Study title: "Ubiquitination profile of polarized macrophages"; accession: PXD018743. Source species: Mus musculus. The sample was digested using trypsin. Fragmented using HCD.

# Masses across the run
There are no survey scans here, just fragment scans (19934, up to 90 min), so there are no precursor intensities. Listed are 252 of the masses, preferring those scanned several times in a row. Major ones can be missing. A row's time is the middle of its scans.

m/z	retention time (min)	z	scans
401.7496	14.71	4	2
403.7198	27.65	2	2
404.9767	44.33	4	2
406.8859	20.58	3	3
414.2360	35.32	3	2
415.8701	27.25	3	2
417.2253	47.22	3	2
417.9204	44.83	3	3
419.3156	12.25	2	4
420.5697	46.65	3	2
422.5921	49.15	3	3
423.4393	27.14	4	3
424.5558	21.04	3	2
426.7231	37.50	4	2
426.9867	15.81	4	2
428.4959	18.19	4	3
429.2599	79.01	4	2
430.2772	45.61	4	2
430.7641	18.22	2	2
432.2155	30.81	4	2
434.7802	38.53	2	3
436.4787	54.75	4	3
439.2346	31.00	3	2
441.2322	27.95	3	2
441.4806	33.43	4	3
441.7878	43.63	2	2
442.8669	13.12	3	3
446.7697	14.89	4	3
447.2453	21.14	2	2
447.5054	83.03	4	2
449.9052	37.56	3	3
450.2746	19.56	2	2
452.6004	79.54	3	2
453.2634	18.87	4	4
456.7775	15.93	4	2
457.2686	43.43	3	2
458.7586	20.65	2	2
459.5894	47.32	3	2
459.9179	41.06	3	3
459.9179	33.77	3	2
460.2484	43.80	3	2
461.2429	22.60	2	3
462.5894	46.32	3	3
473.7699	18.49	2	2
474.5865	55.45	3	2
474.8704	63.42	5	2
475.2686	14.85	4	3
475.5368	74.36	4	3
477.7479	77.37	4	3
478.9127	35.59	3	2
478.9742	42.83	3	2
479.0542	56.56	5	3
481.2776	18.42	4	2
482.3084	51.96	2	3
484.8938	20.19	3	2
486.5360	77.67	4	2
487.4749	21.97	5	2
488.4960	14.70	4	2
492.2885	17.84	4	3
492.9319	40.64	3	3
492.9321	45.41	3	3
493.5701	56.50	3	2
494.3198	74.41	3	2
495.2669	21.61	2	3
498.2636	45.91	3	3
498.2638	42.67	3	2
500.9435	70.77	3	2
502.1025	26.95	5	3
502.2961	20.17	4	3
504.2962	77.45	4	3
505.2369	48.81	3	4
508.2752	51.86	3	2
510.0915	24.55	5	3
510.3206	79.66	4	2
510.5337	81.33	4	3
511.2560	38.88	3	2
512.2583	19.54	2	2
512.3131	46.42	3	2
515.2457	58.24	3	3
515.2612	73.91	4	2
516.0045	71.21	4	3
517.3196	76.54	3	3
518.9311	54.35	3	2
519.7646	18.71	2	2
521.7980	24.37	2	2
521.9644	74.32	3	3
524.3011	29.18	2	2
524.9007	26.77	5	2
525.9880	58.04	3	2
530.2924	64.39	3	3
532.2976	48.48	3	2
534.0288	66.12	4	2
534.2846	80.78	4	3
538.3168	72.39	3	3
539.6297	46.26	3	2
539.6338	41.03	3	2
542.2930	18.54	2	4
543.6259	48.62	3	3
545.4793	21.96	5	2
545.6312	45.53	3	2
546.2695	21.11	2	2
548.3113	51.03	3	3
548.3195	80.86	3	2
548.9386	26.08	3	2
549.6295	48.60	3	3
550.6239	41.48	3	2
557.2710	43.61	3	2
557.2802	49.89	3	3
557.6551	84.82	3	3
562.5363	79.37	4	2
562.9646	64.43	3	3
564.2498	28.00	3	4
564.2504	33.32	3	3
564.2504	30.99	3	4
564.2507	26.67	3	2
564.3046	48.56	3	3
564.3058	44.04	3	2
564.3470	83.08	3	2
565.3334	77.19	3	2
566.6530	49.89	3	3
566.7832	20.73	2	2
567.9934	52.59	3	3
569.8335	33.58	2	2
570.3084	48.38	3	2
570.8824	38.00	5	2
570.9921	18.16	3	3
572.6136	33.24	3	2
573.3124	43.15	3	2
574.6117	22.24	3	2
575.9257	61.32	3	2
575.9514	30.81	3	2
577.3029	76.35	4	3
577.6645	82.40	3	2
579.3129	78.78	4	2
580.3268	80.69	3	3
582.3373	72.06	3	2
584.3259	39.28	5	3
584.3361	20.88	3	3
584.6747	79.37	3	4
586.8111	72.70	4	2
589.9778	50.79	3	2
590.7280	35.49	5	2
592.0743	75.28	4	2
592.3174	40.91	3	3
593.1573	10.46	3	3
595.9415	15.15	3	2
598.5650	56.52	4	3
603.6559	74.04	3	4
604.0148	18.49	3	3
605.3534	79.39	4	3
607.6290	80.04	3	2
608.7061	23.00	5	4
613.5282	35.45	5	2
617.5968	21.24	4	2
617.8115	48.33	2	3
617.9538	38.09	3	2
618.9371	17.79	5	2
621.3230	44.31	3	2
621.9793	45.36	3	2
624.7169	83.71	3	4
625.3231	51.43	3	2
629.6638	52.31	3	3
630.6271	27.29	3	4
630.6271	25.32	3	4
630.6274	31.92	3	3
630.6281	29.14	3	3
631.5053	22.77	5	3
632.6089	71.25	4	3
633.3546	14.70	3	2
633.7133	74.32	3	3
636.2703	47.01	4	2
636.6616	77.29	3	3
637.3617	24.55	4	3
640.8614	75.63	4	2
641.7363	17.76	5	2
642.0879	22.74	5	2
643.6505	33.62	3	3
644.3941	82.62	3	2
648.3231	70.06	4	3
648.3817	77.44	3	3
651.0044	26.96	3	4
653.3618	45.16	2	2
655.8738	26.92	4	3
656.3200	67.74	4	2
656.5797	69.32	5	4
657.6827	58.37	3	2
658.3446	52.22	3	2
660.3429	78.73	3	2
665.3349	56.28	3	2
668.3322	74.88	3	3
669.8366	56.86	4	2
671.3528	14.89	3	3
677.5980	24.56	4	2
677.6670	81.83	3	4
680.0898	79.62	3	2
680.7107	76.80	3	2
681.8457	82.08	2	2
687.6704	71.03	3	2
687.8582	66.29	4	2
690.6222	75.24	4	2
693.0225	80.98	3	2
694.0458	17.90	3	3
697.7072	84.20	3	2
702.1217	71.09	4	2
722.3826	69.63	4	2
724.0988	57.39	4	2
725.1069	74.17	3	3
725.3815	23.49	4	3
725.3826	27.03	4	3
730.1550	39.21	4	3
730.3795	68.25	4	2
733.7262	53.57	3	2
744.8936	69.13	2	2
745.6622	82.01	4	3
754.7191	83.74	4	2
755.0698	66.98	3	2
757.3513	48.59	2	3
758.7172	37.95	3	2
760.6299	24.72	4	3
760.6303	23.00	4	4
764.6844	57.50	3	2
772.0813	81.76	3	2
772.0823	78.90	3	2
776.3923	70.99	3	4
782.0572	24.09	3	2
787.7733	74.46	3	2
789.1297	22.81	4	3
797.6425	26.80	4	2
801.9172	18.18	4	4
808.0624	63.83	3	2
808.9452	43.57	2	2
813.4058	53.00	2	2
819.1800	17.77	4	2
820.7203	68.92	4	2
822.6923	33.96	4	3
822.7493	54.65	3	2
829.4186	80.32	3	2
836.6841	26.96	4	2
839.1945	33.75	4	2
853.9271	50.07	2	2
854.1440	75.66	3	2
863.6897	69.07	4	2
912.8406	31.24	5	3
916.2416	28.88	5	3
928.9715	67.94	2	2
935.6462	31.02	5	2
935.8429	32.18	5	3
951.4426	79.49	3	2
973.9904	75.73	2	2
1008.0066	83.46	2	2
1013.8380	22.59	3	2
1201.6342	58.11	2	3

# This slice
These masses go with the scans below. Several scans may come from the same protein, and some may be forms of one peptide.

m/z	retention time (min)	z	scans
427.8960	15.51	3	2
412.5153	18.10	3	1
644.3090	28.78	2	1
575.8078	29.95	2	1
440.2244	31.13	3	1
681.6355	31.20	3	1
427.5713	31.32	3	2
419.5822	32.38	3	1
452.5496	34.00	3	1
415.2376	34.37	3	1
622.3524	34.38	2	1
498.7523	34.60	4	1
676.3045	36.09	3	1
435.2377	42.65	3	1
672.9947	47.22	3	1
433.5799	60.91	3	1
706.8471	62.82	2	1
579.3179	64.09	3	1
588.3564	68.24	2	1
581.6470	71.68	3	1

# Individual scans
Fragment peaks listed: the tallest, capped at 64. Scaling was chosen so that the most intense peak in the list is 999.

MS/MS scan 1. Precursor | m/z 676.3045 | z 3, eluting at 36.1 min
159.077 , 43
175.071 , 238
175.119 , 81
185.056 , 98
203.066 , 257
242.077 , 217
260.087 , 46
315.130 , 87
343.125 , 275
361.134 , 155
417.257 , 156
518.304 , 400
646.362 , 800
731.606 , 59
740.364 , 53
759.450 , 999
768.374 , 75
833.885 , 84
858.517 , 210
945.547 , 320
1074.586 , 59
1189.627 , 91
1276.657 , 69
Peptide: DSGTMGSDSDESVIQTK(gg)R [99%]
From: Interferon-induced helicase C domain-containing protein 1 (Ifih1, Q8R5F7)
Marked peaks:
internal GT	159.077
a2	175.071
y1	175.119
b2-H2O	185.056
b2	203.066
b3-H2O	242.077
b3	260.087
b4-H2O	343.125
b4	361.134
y2	417.257
y3	518.304
y4	646.362
y5	759.450
y13++	768.374
y14++	833.885
y6	858.517
y7	945.547
y8	1074.586
y9	1189.627
y10	1276.657

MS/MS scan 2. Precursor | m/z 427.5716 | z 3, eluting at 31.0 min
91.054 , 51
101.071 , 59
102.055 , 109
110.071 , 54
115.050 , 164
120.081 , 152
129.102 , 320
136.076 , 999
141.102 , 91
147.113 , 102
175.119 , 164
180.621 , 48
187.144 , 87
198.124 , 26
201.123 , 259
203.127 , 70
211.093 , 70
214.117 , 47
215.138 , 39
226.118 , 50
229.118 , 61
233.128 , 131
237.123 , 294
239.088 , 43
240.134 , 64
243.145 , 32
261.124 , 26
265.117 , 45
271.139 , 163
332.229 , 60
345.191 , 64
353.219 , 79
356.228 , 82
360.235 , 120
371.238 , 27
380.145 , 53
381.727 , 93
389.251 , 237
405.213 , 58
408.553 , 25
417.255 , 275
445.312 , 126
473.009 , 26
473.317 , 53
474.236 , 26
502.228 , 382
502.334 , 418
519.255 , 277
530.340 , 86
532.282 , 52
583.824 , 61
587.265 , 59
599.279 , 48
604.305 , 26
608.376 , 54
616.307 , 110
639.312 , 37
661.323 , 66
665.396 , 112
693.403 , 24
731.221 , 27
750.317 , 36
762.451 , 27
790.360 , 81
Peptide: KEFNPYLK(gg)K [95%]
From: Interferon-induced helicase C domain-containing protein 1 (Ifih1, Q8R5F7)
Marked peaks:
imm E	102.055
imm F	120.081
y1-H2O	129.102
imm Y	136.076
y1	147.113
internal PY-CO	233.128
b2-H2O	240.134
internal PY	261.124
internal LK(gg)	356.228
y2-H2O	371.238
y5++	381.727
y2	389.251
b3	405.213
b4-NH3	502.228
y3	502.334
b4	519.255
b5-NH3	599.279
b5	616.307
y4	665.396
y5	762.451

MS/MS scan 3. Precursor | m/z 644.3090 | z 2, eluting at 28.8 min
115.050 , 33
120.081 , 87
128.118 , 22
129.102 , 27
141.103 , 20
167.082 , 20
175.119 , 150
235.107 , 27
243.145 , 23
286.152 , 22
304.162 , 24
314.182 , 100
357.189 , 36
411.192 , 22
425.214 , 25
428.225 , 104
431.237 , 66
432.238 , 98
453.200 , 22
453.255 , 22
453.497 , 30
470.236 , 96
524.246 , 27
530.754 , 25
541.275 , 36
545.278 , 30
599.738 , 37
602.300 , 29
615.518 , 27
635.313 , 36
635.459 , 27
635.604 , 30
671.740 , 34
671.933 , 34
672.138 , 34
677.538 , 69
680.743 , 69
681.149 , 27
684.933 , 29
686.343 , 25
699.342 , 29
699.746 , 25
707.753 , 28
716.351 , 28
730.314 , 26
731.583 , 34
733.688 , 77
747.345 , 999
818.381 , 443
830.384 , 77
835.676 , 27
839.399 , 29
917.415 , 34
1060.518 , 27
Peptide: (ac)-ANK(gg)APSQMER [99%]
From: Protein S100-A9 (S100a9, P31725)
Marked peaks:
y1	175.119
y2-H2O	286.152
y2	304.162
internal K(gg)A	314.182
internal NK(gg)	357.189
internal NK(gg)A	428.225
b3	470.236
b4-NH3	524.246
b4	541.275
y6-NH3	730.314
y6	747.345
y7	818.381
y8	1060.518

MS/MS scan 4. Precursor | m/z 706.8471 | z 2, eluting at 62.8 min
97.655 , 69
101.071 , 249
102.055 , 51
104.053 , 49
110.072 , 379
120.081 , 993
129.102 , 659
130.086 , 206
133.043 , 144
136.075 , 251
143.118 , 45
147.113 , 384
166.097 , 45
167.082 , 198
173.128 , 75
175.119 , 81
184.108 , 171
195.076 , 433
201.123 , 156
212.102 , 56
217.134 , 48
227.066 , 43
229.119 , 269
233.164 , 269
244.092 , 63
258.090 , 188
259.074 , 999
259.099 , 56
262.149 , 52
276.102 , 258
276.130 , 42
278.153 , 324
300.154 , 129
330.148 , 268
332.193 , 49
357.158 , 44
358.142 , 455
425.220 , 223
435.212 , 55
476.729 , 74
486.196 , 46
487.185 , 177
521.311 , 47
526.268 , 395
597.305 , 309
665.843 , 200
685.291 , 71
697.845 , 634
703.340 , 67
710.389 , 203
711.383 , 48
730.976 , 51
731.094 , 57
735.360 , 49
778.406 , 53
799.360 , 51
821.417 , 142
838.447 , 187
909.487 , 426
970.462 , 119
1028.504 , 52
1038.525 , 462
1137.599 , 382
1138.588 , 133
Peptide: QM(ox)VEAQLATFMK [99%]
From: Protein S100-A9 (S100a9, P31725)
Marked peaks:
a1	101.071
imm E	102.055
imm M	104.053
imm F	120.081
y1-H2O	129.102
y1-NH3	130.086
y1	147.113
internal VE-CO	201.123
b2-CH4SO	212.102
internal VE	229.119
b2-H2O	258.090
b2-NH3	259.074
b2	276.102
y2	278.153
internal VEA	300.154
b3-H2O	357.158
b3-NH3	358.142
y3	425.220
b4-H2O	486.196
b4-NH3	487.185
y4	526.268
y5	597.305
b6-H2O	685.291
p-H2O++	697.845
y6	710.389
b7-NH3	799.360
y7-NH3	821.417
y7	838.447
y8	909.487
b9-H2O	970.462
y9	1038.525
y10	1137.599

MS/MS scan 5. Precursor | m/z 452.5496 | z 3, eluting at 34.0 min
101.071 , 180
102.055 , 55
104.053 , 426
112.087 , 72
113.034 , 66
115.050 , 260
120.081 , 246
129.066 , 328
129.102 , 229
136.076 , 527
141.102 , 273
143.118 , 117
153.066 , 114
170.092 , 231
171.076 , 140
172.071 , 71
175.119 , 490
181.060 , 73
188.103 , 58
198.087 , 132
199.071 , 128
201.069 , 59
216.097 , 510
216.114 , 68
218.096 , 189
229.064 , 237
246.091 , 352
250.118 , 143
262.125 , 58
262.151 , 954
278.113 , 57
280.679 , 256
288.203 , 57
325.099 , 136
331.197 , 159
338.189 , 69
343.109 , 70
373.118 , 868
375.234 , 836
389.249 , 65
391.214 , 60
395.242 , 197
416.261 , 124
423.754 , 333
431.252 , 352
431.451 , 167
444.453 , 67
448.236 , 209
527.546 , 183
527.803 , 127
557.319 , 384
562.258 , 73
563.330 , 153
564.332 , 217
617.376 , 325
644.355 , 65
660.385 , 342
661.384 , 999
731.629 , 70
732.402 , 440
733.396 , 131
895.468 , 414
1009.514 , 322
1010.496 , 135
Peptide: TNMNYDK(gg)LSR [99%]
From: ETS domain-containing protein Elk-3 (Elk3, P41971) (or a close relative)
Marked peaks:
imm M	104.053
imm R-NH3	112.087
imm Y	136.076
y1	175.119
a2	188.103
b2-H2O	198.087
b2-NH3	199.071
b2	216.097
y2	262.151
y3	375.234
y6++	448.236
y8-NH3++	562.258
y4	617.376
y5	732.402
y6	895.468
y7	1009.514

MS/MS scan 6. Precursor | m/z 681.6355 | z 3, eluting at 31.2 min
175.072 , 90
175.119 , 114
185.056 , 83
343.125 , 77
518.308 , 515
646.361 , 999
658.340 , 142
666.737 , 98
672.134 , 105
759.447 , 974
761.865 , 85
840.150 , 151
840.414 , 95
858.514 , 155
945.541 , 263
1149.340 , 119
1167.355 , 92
Relative to scan 1, the neutral mass is about 15.99 Da heavier. Shared peaks include that scan's y1, y3, y4, y5, y6 and y7.
Peptide: DSGTM(ox)GSDSDESVIQTK(gg)R [90%]
From: Interferon-induced helicase C domain-containing protein 1 (Ifih1, Q8R5F7)
Marked peaks:
a2	175.072
y1	175.119
b2-H2O	185.056
b4-H2O	343.125
y3	518.308
y4	646.361
y5	759.447
y6	858.514
y7	945.541

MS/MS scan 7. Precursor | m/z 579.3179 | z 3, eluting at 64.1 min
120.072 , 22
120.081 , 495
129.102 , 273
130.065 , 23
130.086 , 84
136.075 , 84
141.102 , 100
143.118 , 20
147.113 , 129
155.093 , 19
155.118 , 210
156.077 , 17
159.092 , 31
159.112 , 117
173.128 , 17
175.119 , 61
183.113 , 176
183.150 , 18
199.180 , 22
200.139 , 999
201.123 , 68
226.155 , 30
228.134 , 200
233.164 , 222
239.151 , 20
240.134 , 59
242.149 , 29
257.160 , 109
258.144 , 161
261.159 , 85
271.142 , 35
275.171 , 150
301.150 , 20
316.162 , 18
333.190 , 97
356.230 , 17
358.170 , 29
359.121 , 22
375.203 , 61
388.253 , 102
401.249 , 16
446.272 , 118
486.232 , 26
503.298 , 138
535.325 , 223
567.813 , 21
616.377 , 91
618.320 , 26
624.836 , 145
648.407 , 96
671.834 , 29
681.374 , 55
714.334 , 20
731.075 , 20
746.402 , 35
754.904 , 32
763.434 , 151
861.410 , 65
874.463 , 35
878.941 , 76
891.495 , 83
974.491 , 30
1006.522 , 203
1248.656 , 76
Peptide: NIFLK(gg)DQDIFIQK [99%]
From: Biliverdin reductase A (Blvra, Q9CY64)
Marked peaks:
imm F	120.081
y1-H2O	129.102
y1-NH3	130.086
y1	147.113
a2	200.139
b2	228.134
internal IF-CO	233.164
internal IQ	242.149
y2-H2O	257.160
y2-NH3	258.144
internal IF	261.159
y2	275.171
internal LK(gg)	356.230
internal K(gg)D	358.170
internal DQD	359.121
b3	375.203
y3	388.253
internal K(gg)DQ	486.232
internal FLK(gg)	503.298
y4	535.325
internal IFLK(gg)	616.377
internal FLK(gg)D	618.320
y9++	624.836
y5	648.407
y10++	681.374
y6-NH3	746.402
y11++	754.904
y6	763.434
y7-NH3	874.463
y7	891.495
y8	1006.522
y9	1248.656

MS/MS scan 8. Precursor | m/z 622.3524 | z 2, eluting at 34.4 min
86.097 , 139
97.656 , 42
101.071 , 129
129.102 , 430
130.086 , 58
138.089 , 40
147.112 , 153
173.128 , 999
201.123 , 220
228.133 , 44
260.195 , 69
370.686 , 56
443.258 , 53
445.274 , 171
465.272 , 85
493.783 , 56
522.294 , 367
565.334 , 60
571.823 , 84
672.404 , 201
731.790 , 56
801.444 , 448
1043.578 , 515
Peptide: TVK(gg)ENLGQLK [99%]
From: Interferon-induced helicase C domain-containing protein 1 (Ifih1, Q8R5F7)
Marked peaks:
imm L/I	86.097
imm Q	101.071
y1-H2O	129.102
y1-NH3	130.086
y1	147.112
a2	173.128
b2	201.123
internal NL	228.133
y2	260.195
b3	443.258
y4	445.274
y8++	522.294
y9++	571.823
y6	672.404
y7	801.444
y8	1043.578

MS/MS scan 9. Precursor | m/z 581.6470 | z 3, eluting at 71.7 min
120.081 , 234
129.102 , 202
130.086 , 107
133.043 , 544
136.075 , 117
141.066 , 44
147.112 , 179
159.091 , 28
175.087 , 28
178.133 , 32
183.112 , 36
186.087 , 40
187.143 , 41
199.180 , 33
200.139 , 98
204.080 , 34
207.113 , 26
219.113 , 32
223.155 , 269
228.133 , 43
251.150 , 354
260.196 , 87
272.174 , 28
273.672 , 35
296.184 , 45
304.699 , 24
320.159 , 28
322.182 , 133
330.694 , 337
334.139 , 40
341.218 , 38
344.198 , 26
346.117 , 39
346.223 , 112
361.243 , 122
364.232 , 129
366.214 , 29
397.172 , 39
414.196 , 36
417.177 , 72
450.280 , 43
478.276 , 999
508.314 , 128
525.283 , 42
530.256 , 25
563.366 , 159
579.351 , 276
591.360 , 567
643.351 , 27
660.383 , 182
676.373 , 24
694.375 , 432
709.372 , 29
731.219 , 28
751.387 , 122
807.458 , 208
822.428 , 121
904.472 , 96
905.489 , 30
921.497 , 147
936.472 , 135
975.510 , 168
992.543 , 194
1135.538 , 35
Peptide: HILNIC(cam)ANLDAFTIK [99%]
From: Interferon-induced helicase C domain-containing protein 1 (Ifih1, Q8R5F7)
Marked peaks:
imm F	120.081
y1-H2O	129.102
y1-NH3	130.086
imm C(cam)	133.043
y1	147.112
internal AN	186.087
internal LN-CO	200.139
internal AF	219.113
a2	223.155
internal LN	228.133
b2	251.150
y2	260.196
b5++	296.184
internal AFT	320.159
internal DAF	334.139
internal ILN	341.218
internal C(cam)AN	346.117
b3-H2O	346.223
y3	361.243
b3	364.232
internal ANLD	414.196
a4	450.280
b4	478.276
y4	508.314
b9++	525.283
a5	563.366
y5	579.351
b5	591.360
y6	694.375
b6	751.387
y7	807.458
b7	822.428
y8-NH3	904.472
y8	921.497
b8	936.472
y9-NH3	975.510
y9	992.543
y10-NH3	1135.538

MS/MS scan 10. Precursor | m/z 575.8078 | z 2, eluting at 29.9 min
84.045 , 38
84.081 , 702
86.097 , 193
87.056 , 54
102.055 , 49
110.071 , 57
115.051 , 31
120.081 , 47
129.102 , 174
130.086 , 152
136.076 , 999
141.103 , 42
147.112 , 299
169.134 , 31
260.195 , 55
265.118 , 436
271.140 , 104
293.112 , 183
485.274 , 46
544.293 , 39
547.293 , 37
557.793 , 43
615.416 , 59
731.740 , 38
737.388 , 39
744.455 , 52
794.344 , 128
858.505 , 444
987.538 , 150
Peptide: YENEK(gg)LIK [99%]
From: Interferon-induced helicase C domain-containing protein 1 (Ifih1, Q8R5F7)
Marked peaks:
imm E-H2O	84.045
imm K-NH3	84.081
imm L/I	86.097
imm N	87.056
imm E	102.055
y1-H2O	129.102
y1-NH3	130.086
imm Y	136.076
y1	147.112
y2	260.195
a2	265.118
b2	293.112
y7-H2O++	485.274
y4	615.416
y5	744.455
y6	858.505
y7	987.538

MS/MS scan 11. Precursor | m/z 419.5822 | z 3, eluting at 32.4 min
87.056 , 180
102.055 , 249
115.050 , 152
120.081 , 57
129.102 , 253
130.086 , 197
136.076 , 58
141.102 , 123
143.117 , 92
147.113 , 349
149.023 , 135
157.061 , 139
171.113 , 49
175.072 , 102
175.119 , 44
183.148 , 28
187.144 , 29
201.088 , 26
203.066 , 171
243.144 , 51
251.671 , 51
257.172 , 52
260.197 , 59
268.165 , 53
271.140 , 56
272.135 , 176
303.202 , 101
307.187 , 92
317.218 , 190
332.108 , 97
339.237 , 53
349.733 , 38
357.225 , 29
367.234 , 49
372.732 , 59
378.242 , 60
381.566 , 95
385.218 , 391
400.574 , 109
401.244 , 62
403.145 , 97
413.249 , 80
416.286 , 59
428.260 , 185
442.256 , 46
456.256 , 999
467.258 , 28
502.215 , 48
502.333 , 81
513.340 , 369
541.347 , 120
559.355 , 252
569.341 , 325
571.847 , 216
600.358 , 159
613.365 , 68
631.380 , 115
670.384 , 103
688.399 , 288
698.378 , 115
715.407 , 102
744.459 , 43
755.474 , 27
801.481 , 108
Peptide: REVAGK(gg)ELLK [95%]
From: Biliverdin reductase A (Blvra, Q9CY64)
Marked peaks:
imm E	102.055
y1-H2O	129.102
y1-NH3	130.086
y1	147.113
y3++	187.144
y2	260.197
a3	357.225
y5++	372.732
b3	385.218
y6++	401.244
a4	428.260
b4	456.256
y5	744.459
y6	801.481

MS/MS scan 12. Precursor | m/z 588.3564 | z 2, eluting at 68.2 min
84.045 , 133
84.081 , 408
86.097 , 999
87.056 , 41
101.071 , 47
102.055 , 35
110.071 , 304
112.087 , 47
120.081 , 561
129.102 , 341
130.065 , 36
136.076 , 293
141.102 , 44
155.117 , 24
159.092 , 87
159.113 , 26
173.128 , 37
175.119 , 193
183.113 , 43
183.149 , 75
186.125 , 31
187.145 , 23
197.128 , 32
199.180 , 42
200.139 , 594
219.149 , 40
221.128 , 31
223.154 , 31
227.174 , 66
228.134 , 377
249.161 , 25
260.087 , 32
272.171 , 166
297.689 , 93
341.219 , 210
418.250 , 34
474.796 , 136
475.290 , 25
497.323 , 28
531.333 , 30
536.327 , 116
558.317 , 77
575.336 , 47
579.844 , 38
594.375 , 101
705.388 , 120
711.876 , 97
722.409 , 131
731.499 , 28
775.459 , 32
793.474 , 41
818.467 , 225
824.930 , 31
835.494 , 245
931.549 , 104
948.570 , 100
Peptide: NLILFFRPR [98%]
From: Interferon-induced helicase C domain-containing protein 1 (Ifih1, Q8R5F7)
Marked peaks:
imm L/I	86.097
a1	87.056
imm R-NH3	112.087
imm F	120.081
y1	175.119
internal LI-CO	199.180
a2	200.139
internal LI	227.174
b2	228.134
y2	272.171
b3	341.219
y6++	418.250
y7++	474.796
y8++	531.333
y4-NH3	558.317
y4	575.336
p-NH3++	579.844
y5-NH3	705.388
y5	722.409
y6-NH3	818.467
y6	835.494
y7-NH3	931.549
y7	948.570

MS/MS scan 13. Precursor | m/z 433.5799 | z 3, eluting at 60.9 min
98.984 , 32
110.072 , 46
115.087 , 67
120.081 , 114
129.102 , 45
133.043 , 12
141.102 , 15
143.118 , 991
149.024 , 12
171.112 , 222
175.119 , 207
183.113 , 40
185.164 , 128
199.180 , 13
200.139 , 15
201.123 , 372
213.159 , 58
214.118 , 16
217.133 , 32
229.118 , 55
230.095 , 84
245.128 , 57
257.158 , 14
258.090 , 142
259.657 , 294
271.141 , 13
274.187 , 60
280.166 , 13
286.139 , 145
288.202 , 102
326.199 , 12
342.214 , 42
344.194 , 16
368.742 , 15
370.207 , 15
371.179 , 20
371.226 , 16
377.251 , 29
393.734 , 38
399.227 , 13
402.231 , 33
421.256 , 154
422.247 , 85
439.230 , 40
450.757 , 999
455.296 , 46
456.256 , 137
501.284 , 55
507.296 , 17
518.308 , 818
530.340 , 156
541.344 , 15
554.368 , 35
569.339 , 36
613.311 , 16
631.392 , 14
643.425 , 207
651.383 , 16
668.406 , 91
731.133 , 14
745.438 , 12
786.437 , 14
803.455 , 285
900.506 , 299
Peptide: GLDLPC(cam)LK(gg)IR [99%]
From: Interferon-induced helicase C domain-containing protein 1 (Ifih1, Q8R5F7)
Marked peaks:
imm C(cam)	133.043
a2	143.118
b2	171.112
y1	175.119
internal LD-CO	201.123
internal LD	229.118
internal PC(cam)-CO	230.095
y3-NH3++	257.158
internal PC(cam)	258.090
b3	286.139
y2	288.202
a4	371.226
b4	399.227
y5++	402.231
y6++	450.757
y7++	507.296
y3	530.340
internal PC(cam)LK(gg)	613.311
y4	643.425
y5	803.455
y6	900.506

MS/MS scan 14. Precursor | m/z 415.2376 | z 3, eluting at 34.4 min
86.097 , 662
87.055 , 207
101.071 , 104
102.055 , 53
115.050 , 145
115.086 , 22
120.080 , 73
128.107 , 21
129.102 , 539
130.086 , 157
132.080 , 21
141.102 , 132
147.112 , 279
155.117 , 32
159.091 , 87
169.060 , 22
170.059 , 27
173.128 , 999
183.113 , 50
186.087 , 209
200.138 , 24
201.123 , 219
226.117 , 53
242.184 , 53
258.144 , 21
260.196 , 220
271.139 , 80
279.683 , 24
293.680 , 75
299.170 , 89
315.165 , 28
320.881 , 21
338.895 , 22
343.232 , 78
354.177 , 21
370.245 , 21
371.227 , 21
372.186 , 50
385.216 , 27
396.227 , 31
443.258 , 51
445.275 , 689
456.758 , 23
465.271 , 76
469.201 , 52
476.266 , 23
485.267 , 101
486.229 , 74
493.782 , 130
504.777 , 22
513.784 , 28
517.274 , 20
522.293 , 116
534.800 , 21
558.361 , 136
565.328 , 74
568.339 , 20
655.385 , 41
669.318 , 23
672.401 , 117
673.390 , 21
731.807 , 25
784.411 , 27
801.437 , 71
The same neutral mass as scan 8, in a different charge state and at about the same time. Recurring here: that scan's b2, b3, y1, y2, y4, y6, y7 and y8++.
Peptide: TVK(gg)ENLGQLK [99%]
From: Interferon-induced helicase C domain-containing protein 1 (Ifih1, Q8R5F7)
Marked peaks:
imm L/I	86.097
imm N	87.055
imm Q	101.071
imm E	102.055
y1-H2O	129.102
y1-NH3	130.086
y1	147.112
a2	173.128
b2-H2O	183.113
internal GQ	186.087
b2	201.123
y2-H2O	242.184
y2	260.196
y5++	279.683
internal LGQ	299.170
internal K(gg)E-H2O	354.177
y3-H2O	370.245
y3-NH3	371.227
internal K(gg)E	372.186
b3	443.258
y4	445.275
internal K(gg)EN	486.229
y8-NH3++	513.784
y8++	522.293
y5	558.361
b5-NH3	669.318
y6	672.401
y7-NH3	784.411
y7	801.437

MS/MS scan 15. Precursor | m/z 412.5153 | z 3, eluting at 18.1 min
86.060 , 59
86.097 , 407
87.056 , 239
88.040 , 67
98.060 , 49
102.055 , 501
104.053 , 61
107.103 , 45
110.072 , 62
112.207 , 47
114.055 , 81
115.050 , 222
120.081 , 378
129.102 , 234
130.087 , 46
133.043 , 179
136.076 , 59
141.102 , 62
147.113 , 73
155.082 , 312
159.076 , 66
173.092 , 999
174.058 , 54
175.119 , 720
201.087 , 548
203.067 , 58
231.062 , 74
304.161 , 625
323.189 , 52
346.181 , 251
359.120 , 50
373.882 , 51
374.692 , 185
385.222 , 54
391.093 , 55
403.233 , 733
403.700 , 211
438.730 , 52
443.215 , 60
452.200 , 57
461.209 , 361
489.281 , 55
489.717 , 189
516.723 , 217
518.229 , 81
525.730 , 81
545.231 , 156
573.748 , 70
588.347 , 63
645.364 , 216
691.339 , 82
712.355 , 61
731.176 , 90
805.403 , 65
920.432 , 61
Peptide: AEDDC(cam)K(gg)VER [99%]
From: Caspase recruitment domain-containing protein 9 (Card9, A2AIV8)
Marked peaks:
imm D	88.040
imm E	102.055
imm C(cam)	133.043
a2	173.092
y1	175.119
b2	201.087
internal DD-CO	203.067
internal DD	231.062
y2	304.161
y4++	323.189
y3-H2O	385.222
internal DDC(cam)	391.093
y3	403.233
y6-NH3++	452.200
y7++	518.229
y8-H2O++	573.748
y4	645.364
y5	805.403
y6	920.432

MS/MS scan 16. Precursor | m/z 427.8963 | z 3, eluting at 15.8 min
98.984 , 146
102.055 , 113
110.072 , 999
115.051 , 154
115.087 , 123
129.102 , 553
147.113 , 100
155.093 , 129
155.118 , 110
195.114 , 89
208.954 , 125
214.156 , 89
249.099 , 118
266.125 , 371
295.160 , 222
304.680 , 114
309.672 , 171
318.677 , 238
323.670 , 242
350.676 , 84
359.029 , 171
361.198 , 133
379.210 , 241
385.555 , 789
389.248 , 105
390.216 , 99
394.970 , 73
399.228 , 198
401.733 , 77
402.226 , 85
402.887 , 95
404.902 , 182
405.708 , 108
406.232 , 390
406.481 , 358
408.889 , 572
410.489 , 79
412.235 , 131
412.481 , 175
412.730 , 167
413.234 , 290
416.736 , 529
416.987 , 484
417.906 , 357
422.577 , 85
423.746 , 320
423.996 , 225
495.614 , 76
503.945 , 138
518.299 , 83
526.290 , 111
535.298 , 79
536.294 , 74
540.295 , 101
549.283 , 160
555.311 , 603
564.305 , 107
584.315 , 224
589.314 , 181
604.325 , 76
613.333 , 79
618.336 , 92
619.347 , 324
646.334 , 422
Peptide: HQIKEPC(cam)K(gg)K [99%]
From: Interferon-induced helicase C domain-containing protein 1 (Ifih1, Q8R5F7)
Marked peaks:
imm E	102.055
imm H	110.072
y1-H2O	129.102
y1	147.113
b2-NH3	249.099
b2	266.125
b5-H2O++	309.672
b5++	318.677
y4++	323.670
b3-H2O	361.198
b3	379.210
y2	389.248
y3	549.283
y8-NH3++	564.305
b5-H2O	618.336
y4	646.334

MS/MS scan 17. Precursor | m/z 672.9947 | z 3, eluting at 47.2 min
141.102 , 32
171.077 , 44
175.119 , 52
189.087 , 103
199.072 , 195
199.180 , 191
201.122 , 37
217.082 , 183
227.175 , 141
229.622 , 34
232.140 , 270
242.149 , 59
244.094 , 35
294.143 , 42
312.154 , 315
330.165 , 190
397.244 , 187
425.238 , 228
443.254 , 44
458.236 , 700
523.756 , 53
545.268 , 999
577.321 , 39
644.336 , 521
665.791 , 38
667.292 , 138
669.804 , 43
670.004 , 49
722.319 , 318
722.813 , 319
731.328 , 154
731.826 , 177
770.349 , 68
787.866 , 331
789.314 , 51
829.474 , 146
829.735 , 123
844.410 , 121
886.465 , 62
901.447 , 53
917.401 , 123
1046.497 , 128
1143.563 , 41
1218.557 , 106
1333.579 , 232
Peptide: ESLLLQDGDC(cam)K(gg)VSPEGR [99%]
From: ETS domain-containing protein Elk-3 (Elk3, P41971)
Marked peaks:
y1	175.119
a2	189.087
b2-H2O	199.072
internal LL-CO	199.180
internal SL	201.122
b2	217.082
internal LL	227.175
y4++	229.622
y2	232.140
internal LQ	242.149
internal QD	244.094
b3-H2O	312.154
b3	330.165
b4-H2O	425.238
b4	443.254
y4	458.236
y8++	523.756
y5	545.268
y6	644.336
y11++	667.292
y12-H2O++	722.319
y12-NH3++	722.813
y12++	731.328
y12++ 13C	731.826
y13++	787.866
y14++	844.410
y7	886.465
y8	1046.497
y10	1218.557
y11	1333.579

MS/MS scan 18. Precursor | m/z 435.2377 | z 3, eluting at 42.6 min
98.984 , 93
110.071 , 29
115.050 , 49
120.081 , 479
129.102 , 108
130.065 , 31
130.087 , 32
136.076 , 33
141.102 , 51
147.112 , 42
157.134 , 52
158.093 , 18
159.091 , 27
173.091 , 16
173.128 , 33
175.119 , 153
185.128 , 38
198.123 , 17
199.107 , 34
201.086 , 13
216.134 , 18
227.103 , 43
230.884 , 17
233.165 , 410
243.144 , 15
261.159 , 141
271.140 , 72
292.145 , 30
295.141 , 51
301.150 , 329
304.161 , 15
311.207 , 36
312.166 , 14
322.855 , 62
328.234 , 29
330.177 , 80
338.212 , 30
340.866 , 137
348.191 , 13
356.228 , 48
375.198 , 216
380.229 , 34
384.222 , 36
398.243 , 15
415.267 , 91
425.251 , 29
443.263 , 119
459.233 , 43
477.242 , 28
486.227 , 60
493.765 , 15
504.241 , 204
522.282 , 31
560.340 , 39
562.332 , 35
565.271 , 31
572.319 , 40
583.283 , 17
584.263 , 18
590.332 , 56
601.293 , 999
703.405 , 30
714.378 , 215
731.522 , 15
Peptide: LFSK(gg)LPEAER [99%]
From: Protein Aster-A (Gramd1a, Q8VEF1)
Marked peaks:
imm F	120.081
y1-NH3	158.093
internal EA-CO	173.091
y1	175.119
internal PE-CO	199.107
internal EA	201.086
internal PE	227.103
a2	233.165
b2	261.159
y5-H2O++	292.145
y5++	301.150
y2	304.161
internal K(gg)L-CO	328.234
b3-H2O	330.177
b3	348.191
internal K(gg)L	356.228
y3	375.198
internal SK(gg)L-H2O	425.251
internal SK(gg)L	443.263
internal FSK(gg)-H2O	459.233
internal FSK(gg)	477.242
y4-H2O	486.227
y4	504.241
y8++	522.282
a4	562.332
b4-H2O	572.319
y5-H2O	583.283
y5-NH3	584.263
b4	590.332
y5	601.293
y6	714.378

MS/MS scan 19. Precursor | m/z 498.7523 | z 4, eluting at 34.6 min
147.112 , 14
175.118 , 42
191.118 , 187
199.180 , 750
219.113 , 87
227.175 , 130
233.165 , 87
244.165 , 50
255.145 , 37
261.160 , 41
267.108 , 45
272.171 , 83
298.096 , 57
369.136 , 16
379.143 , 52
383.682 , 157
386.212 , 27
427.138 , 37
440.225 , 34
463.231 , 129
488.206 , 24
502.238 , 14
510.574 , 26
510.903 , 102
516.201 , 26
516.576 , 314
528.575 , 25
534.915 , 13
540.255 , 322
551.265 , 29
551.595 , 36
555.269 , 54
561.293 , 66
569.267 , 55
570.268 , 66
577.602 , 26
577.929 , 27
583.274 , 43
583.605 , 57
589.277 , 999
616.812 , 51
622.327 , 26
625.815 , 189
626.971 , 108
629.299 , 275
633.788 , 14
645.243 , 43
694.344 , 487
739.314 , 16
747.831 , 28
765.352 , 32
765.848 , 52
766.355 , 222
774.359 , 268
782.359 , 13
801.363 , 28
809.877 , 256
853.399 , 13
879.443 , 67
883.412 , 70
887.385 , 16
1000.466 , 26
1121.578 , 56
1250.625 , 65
Peptide: LIFAC(cam)HEK(gg)LHENNPR [99%]
From: Protein S100-A9 (S100a9, P31725)
Marked peaks:
y1	175.118
internal FA-CO	191.118
a2	199.180
internal FA	219.113
b2	227.175
internal IF-CO	233.165
y2-NH3	255.145
internal IF	261.160
internal HE	267.108
y2	272.171
internal C(cam)H	298.096
internal AC(cam)H	369.136
internal FAC(cam)	379.143
y6++	383.682
y3	386.212
internal C(cam)HE	427.138
y7++	440.225
y10+++	463.231
internal FAC(cam)H	516.201
y11+++	516.576
y12+++	540.255
y8++	561.293
y13+++	589.277
y9-H2O++	616.812
internal HEK(gg)L	622.327
y9++	625.815
y14+++	626.971
y5	629.299
y10++	694.344
y11-H2O++	765.352
y11-NH3++	765.848
y6	766.355
y11++	774.359
y12-NH3++	801.363
y12++	809.877
b7-H2O	853.399
y7	879.443
y13++	883.412
y8	1121.578
y9	1250.625

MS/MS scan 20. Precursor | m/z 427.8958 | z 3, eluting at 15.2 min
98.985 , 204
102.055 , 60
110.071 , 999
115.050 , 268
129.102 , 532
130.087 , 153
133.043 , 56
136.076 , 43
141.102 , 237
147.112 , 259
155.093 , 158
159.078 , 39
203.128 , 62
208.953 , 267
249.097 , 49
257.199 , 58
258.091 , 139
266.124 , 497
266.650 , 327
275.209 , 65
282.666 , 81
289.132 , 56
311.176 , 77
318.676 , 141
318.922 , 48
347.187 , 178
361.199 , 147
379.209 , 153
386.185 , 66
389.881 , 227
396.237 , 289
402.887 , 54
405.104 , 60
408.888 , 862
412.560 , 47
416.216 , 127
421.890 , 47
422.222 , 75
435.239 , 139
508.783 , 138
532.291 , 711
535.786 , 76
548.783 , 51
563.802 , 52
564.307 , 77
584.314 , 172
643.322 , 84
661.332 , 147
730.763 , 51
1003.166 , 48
Same precursor as scan 16. A modification may sit on another residue here, which would move the fragments between the two sites. Shared peaks include scan 16's b2, b3 and y1.
Peptide: HQIK(gg)EPC(cam)KK [99%]
From: Interferon-induced helicase C domain-containing protein 1 (Ifih1, Q8R5F7)
Marked peaks:
imm E	102.055
imm H	110.071
y1-H2O	129.102
y1-NH3	130.087
imm C(cam)	133.043
y1	147.112
b2-NH3	249.097
y2-H2O	257.199
internal PC(cam)	258.091
b2	266.124
y4++	266.650
y2	275.209
internal C(cam)K	289.132
b4++	311.176
b3-H2O	361.199
b3	379.209
internal PC(cam)K	386.185
p-H2O+++	421.890
p-NH3+++	422.222
y3	435.239
y7++	508.783
y4	532.291
y8-H2O++	563.802
y5-H2O	643.322
y5	661.332

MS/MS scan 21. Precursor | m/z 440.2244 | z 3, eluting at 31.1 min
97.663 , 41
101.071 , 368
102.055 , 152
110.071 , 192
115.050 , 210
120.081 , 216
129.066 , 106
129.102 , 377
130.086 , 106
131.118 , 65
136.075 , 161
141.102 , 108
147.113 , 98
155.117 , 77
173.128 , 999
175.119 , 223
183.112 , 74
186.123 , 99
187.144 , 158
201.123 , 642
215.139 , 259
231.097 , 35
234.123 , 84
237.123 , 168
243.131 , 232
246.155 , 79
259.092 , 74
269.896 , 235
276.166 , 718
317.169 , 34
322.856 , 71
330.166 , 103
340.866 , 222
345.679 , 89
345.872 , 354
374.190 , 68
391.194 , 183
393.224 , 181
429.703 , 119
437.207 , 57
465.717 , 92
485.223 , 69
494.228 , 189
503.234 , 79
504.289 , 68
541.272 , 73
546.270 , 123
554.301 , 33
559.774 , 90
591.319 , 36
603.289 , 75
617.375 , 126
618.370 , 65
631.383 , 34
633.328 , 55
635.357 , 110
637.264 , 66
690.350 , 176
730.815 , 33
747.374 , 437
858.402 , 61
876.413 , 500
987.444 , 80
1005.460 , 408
Peptide: LSLEEGGK(gg)DTR [99%]
From: Protein Aster-A (Gramd1a, Q8VEF1)
Marked peaks:
imm E	102.055
internal GG	115.050
a2	173.128
y1	175.119
b2-H2O	183.112
b2	201.123
internal LE-CO	215.139
internal EE-CO	231.097
internal LE	243.131
internal EE	259.092
y2	276.166
y4++	317.169
internal SLE	330.166
y5++	345.679
y6++	374.190
y3	391.194
y7-H2O++	429.703
y8-H2O++	494.228
y8++	503.234
y9++	559.774
y10++	603.289
y4	633.328
y5	690.350
y6	747.374
y7-H2O	858.402
y7	876.413
y8-H2O	987.444
y8	1005.460

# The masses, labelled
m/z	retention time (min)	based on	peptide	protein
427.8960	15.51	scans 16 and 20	HQIK(gg)EPC(cam)KK	Ifih1
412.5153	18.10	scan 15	AEDDC(cam)K(gg)VER	Card9
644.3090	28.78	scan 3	(ac)-ANK(gg)APSQMER	S100a9
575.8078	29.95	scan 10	YENEK(gg)LIK	Ifih1
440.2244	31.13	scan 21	LSLEEGGK(gg)DTR	Gramd1a
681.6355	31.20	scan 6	DSGTM(ox)GSDSDESVIQTK(gg)R	Ifih1
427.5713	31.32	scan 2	KEFNPYLK(gg)K	Ifih1
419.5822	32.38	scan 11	REVAGK(gg)ELLK	Blvra
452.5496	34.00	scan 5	TNMNYDK(gg)LSR	Elk3 (or a close relative)
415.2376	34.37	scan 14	TVK(gg)ENLGQLK	Ifih1
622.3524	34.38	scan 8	TVK(gg)ENLGQLK	Ifih1
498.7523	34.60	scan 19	LIFAC(cam)HEK(gg)LHENNPR	S100a9
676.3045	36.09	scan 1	DSGTMGSDSDESVIQTK(gg)R	Ifih1
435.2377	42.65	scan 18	LFSK(gg)LPEAER	Gramd1a
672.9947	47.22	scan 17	ESLLLQDGDC(cam)K(gg)VSPEGR	Elk3
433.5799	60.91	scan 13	GLDLPC(cam)LK(gg)IR	Ifih1
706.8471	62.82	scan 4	QM(ox)VEAQLATFMK	S100a9
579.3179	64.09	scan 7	NIFLK(gg)DQDIFIQK	Blvra
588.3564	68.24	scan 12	NLILFFRPR	Ifih1
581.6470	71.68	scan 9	HILNIC(cam)ANLDAFTIK	Ifih1

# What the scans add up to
- Scans 1, 2, 6, 8, 9, 10, 12, 13, 14, 16 and 20: 8 peptides of Interferon-induced helicase C domain-containing protein 1 (Ifih1, Q8R5F7). These scans cover residues 13-21, 283-300, 376-384, 506-539, 696-703 and 976-985 of its 1025 residues.
- Scans 3, 4 and 19: 3 peptides of Protein S100-A9 (S100a9, P31725). These scans cover residues 2-11, 40-51 and 87-101 of its 113 residues.
- Scans 5 and 17: 2 peptides of ETS domain-containing protein Elk-3 (Elk3, P41971). These scans cover residues 52-61 and 103-119 of its 409 residues. 1 of the peptides could also come from a close relative.
- Scans 7 and 11: 2 peptides of Biliverdin reductase A (Blvra, Q9CY64). These scans cover residues 137-146 and 248-260 of its 295 residues.
- Scans 18 and 21: 2 peptides of Protein Aster-A (Gramd1a, Q8VEF1). These scans cover residues 98-107 and 538-548 of its 722 residues.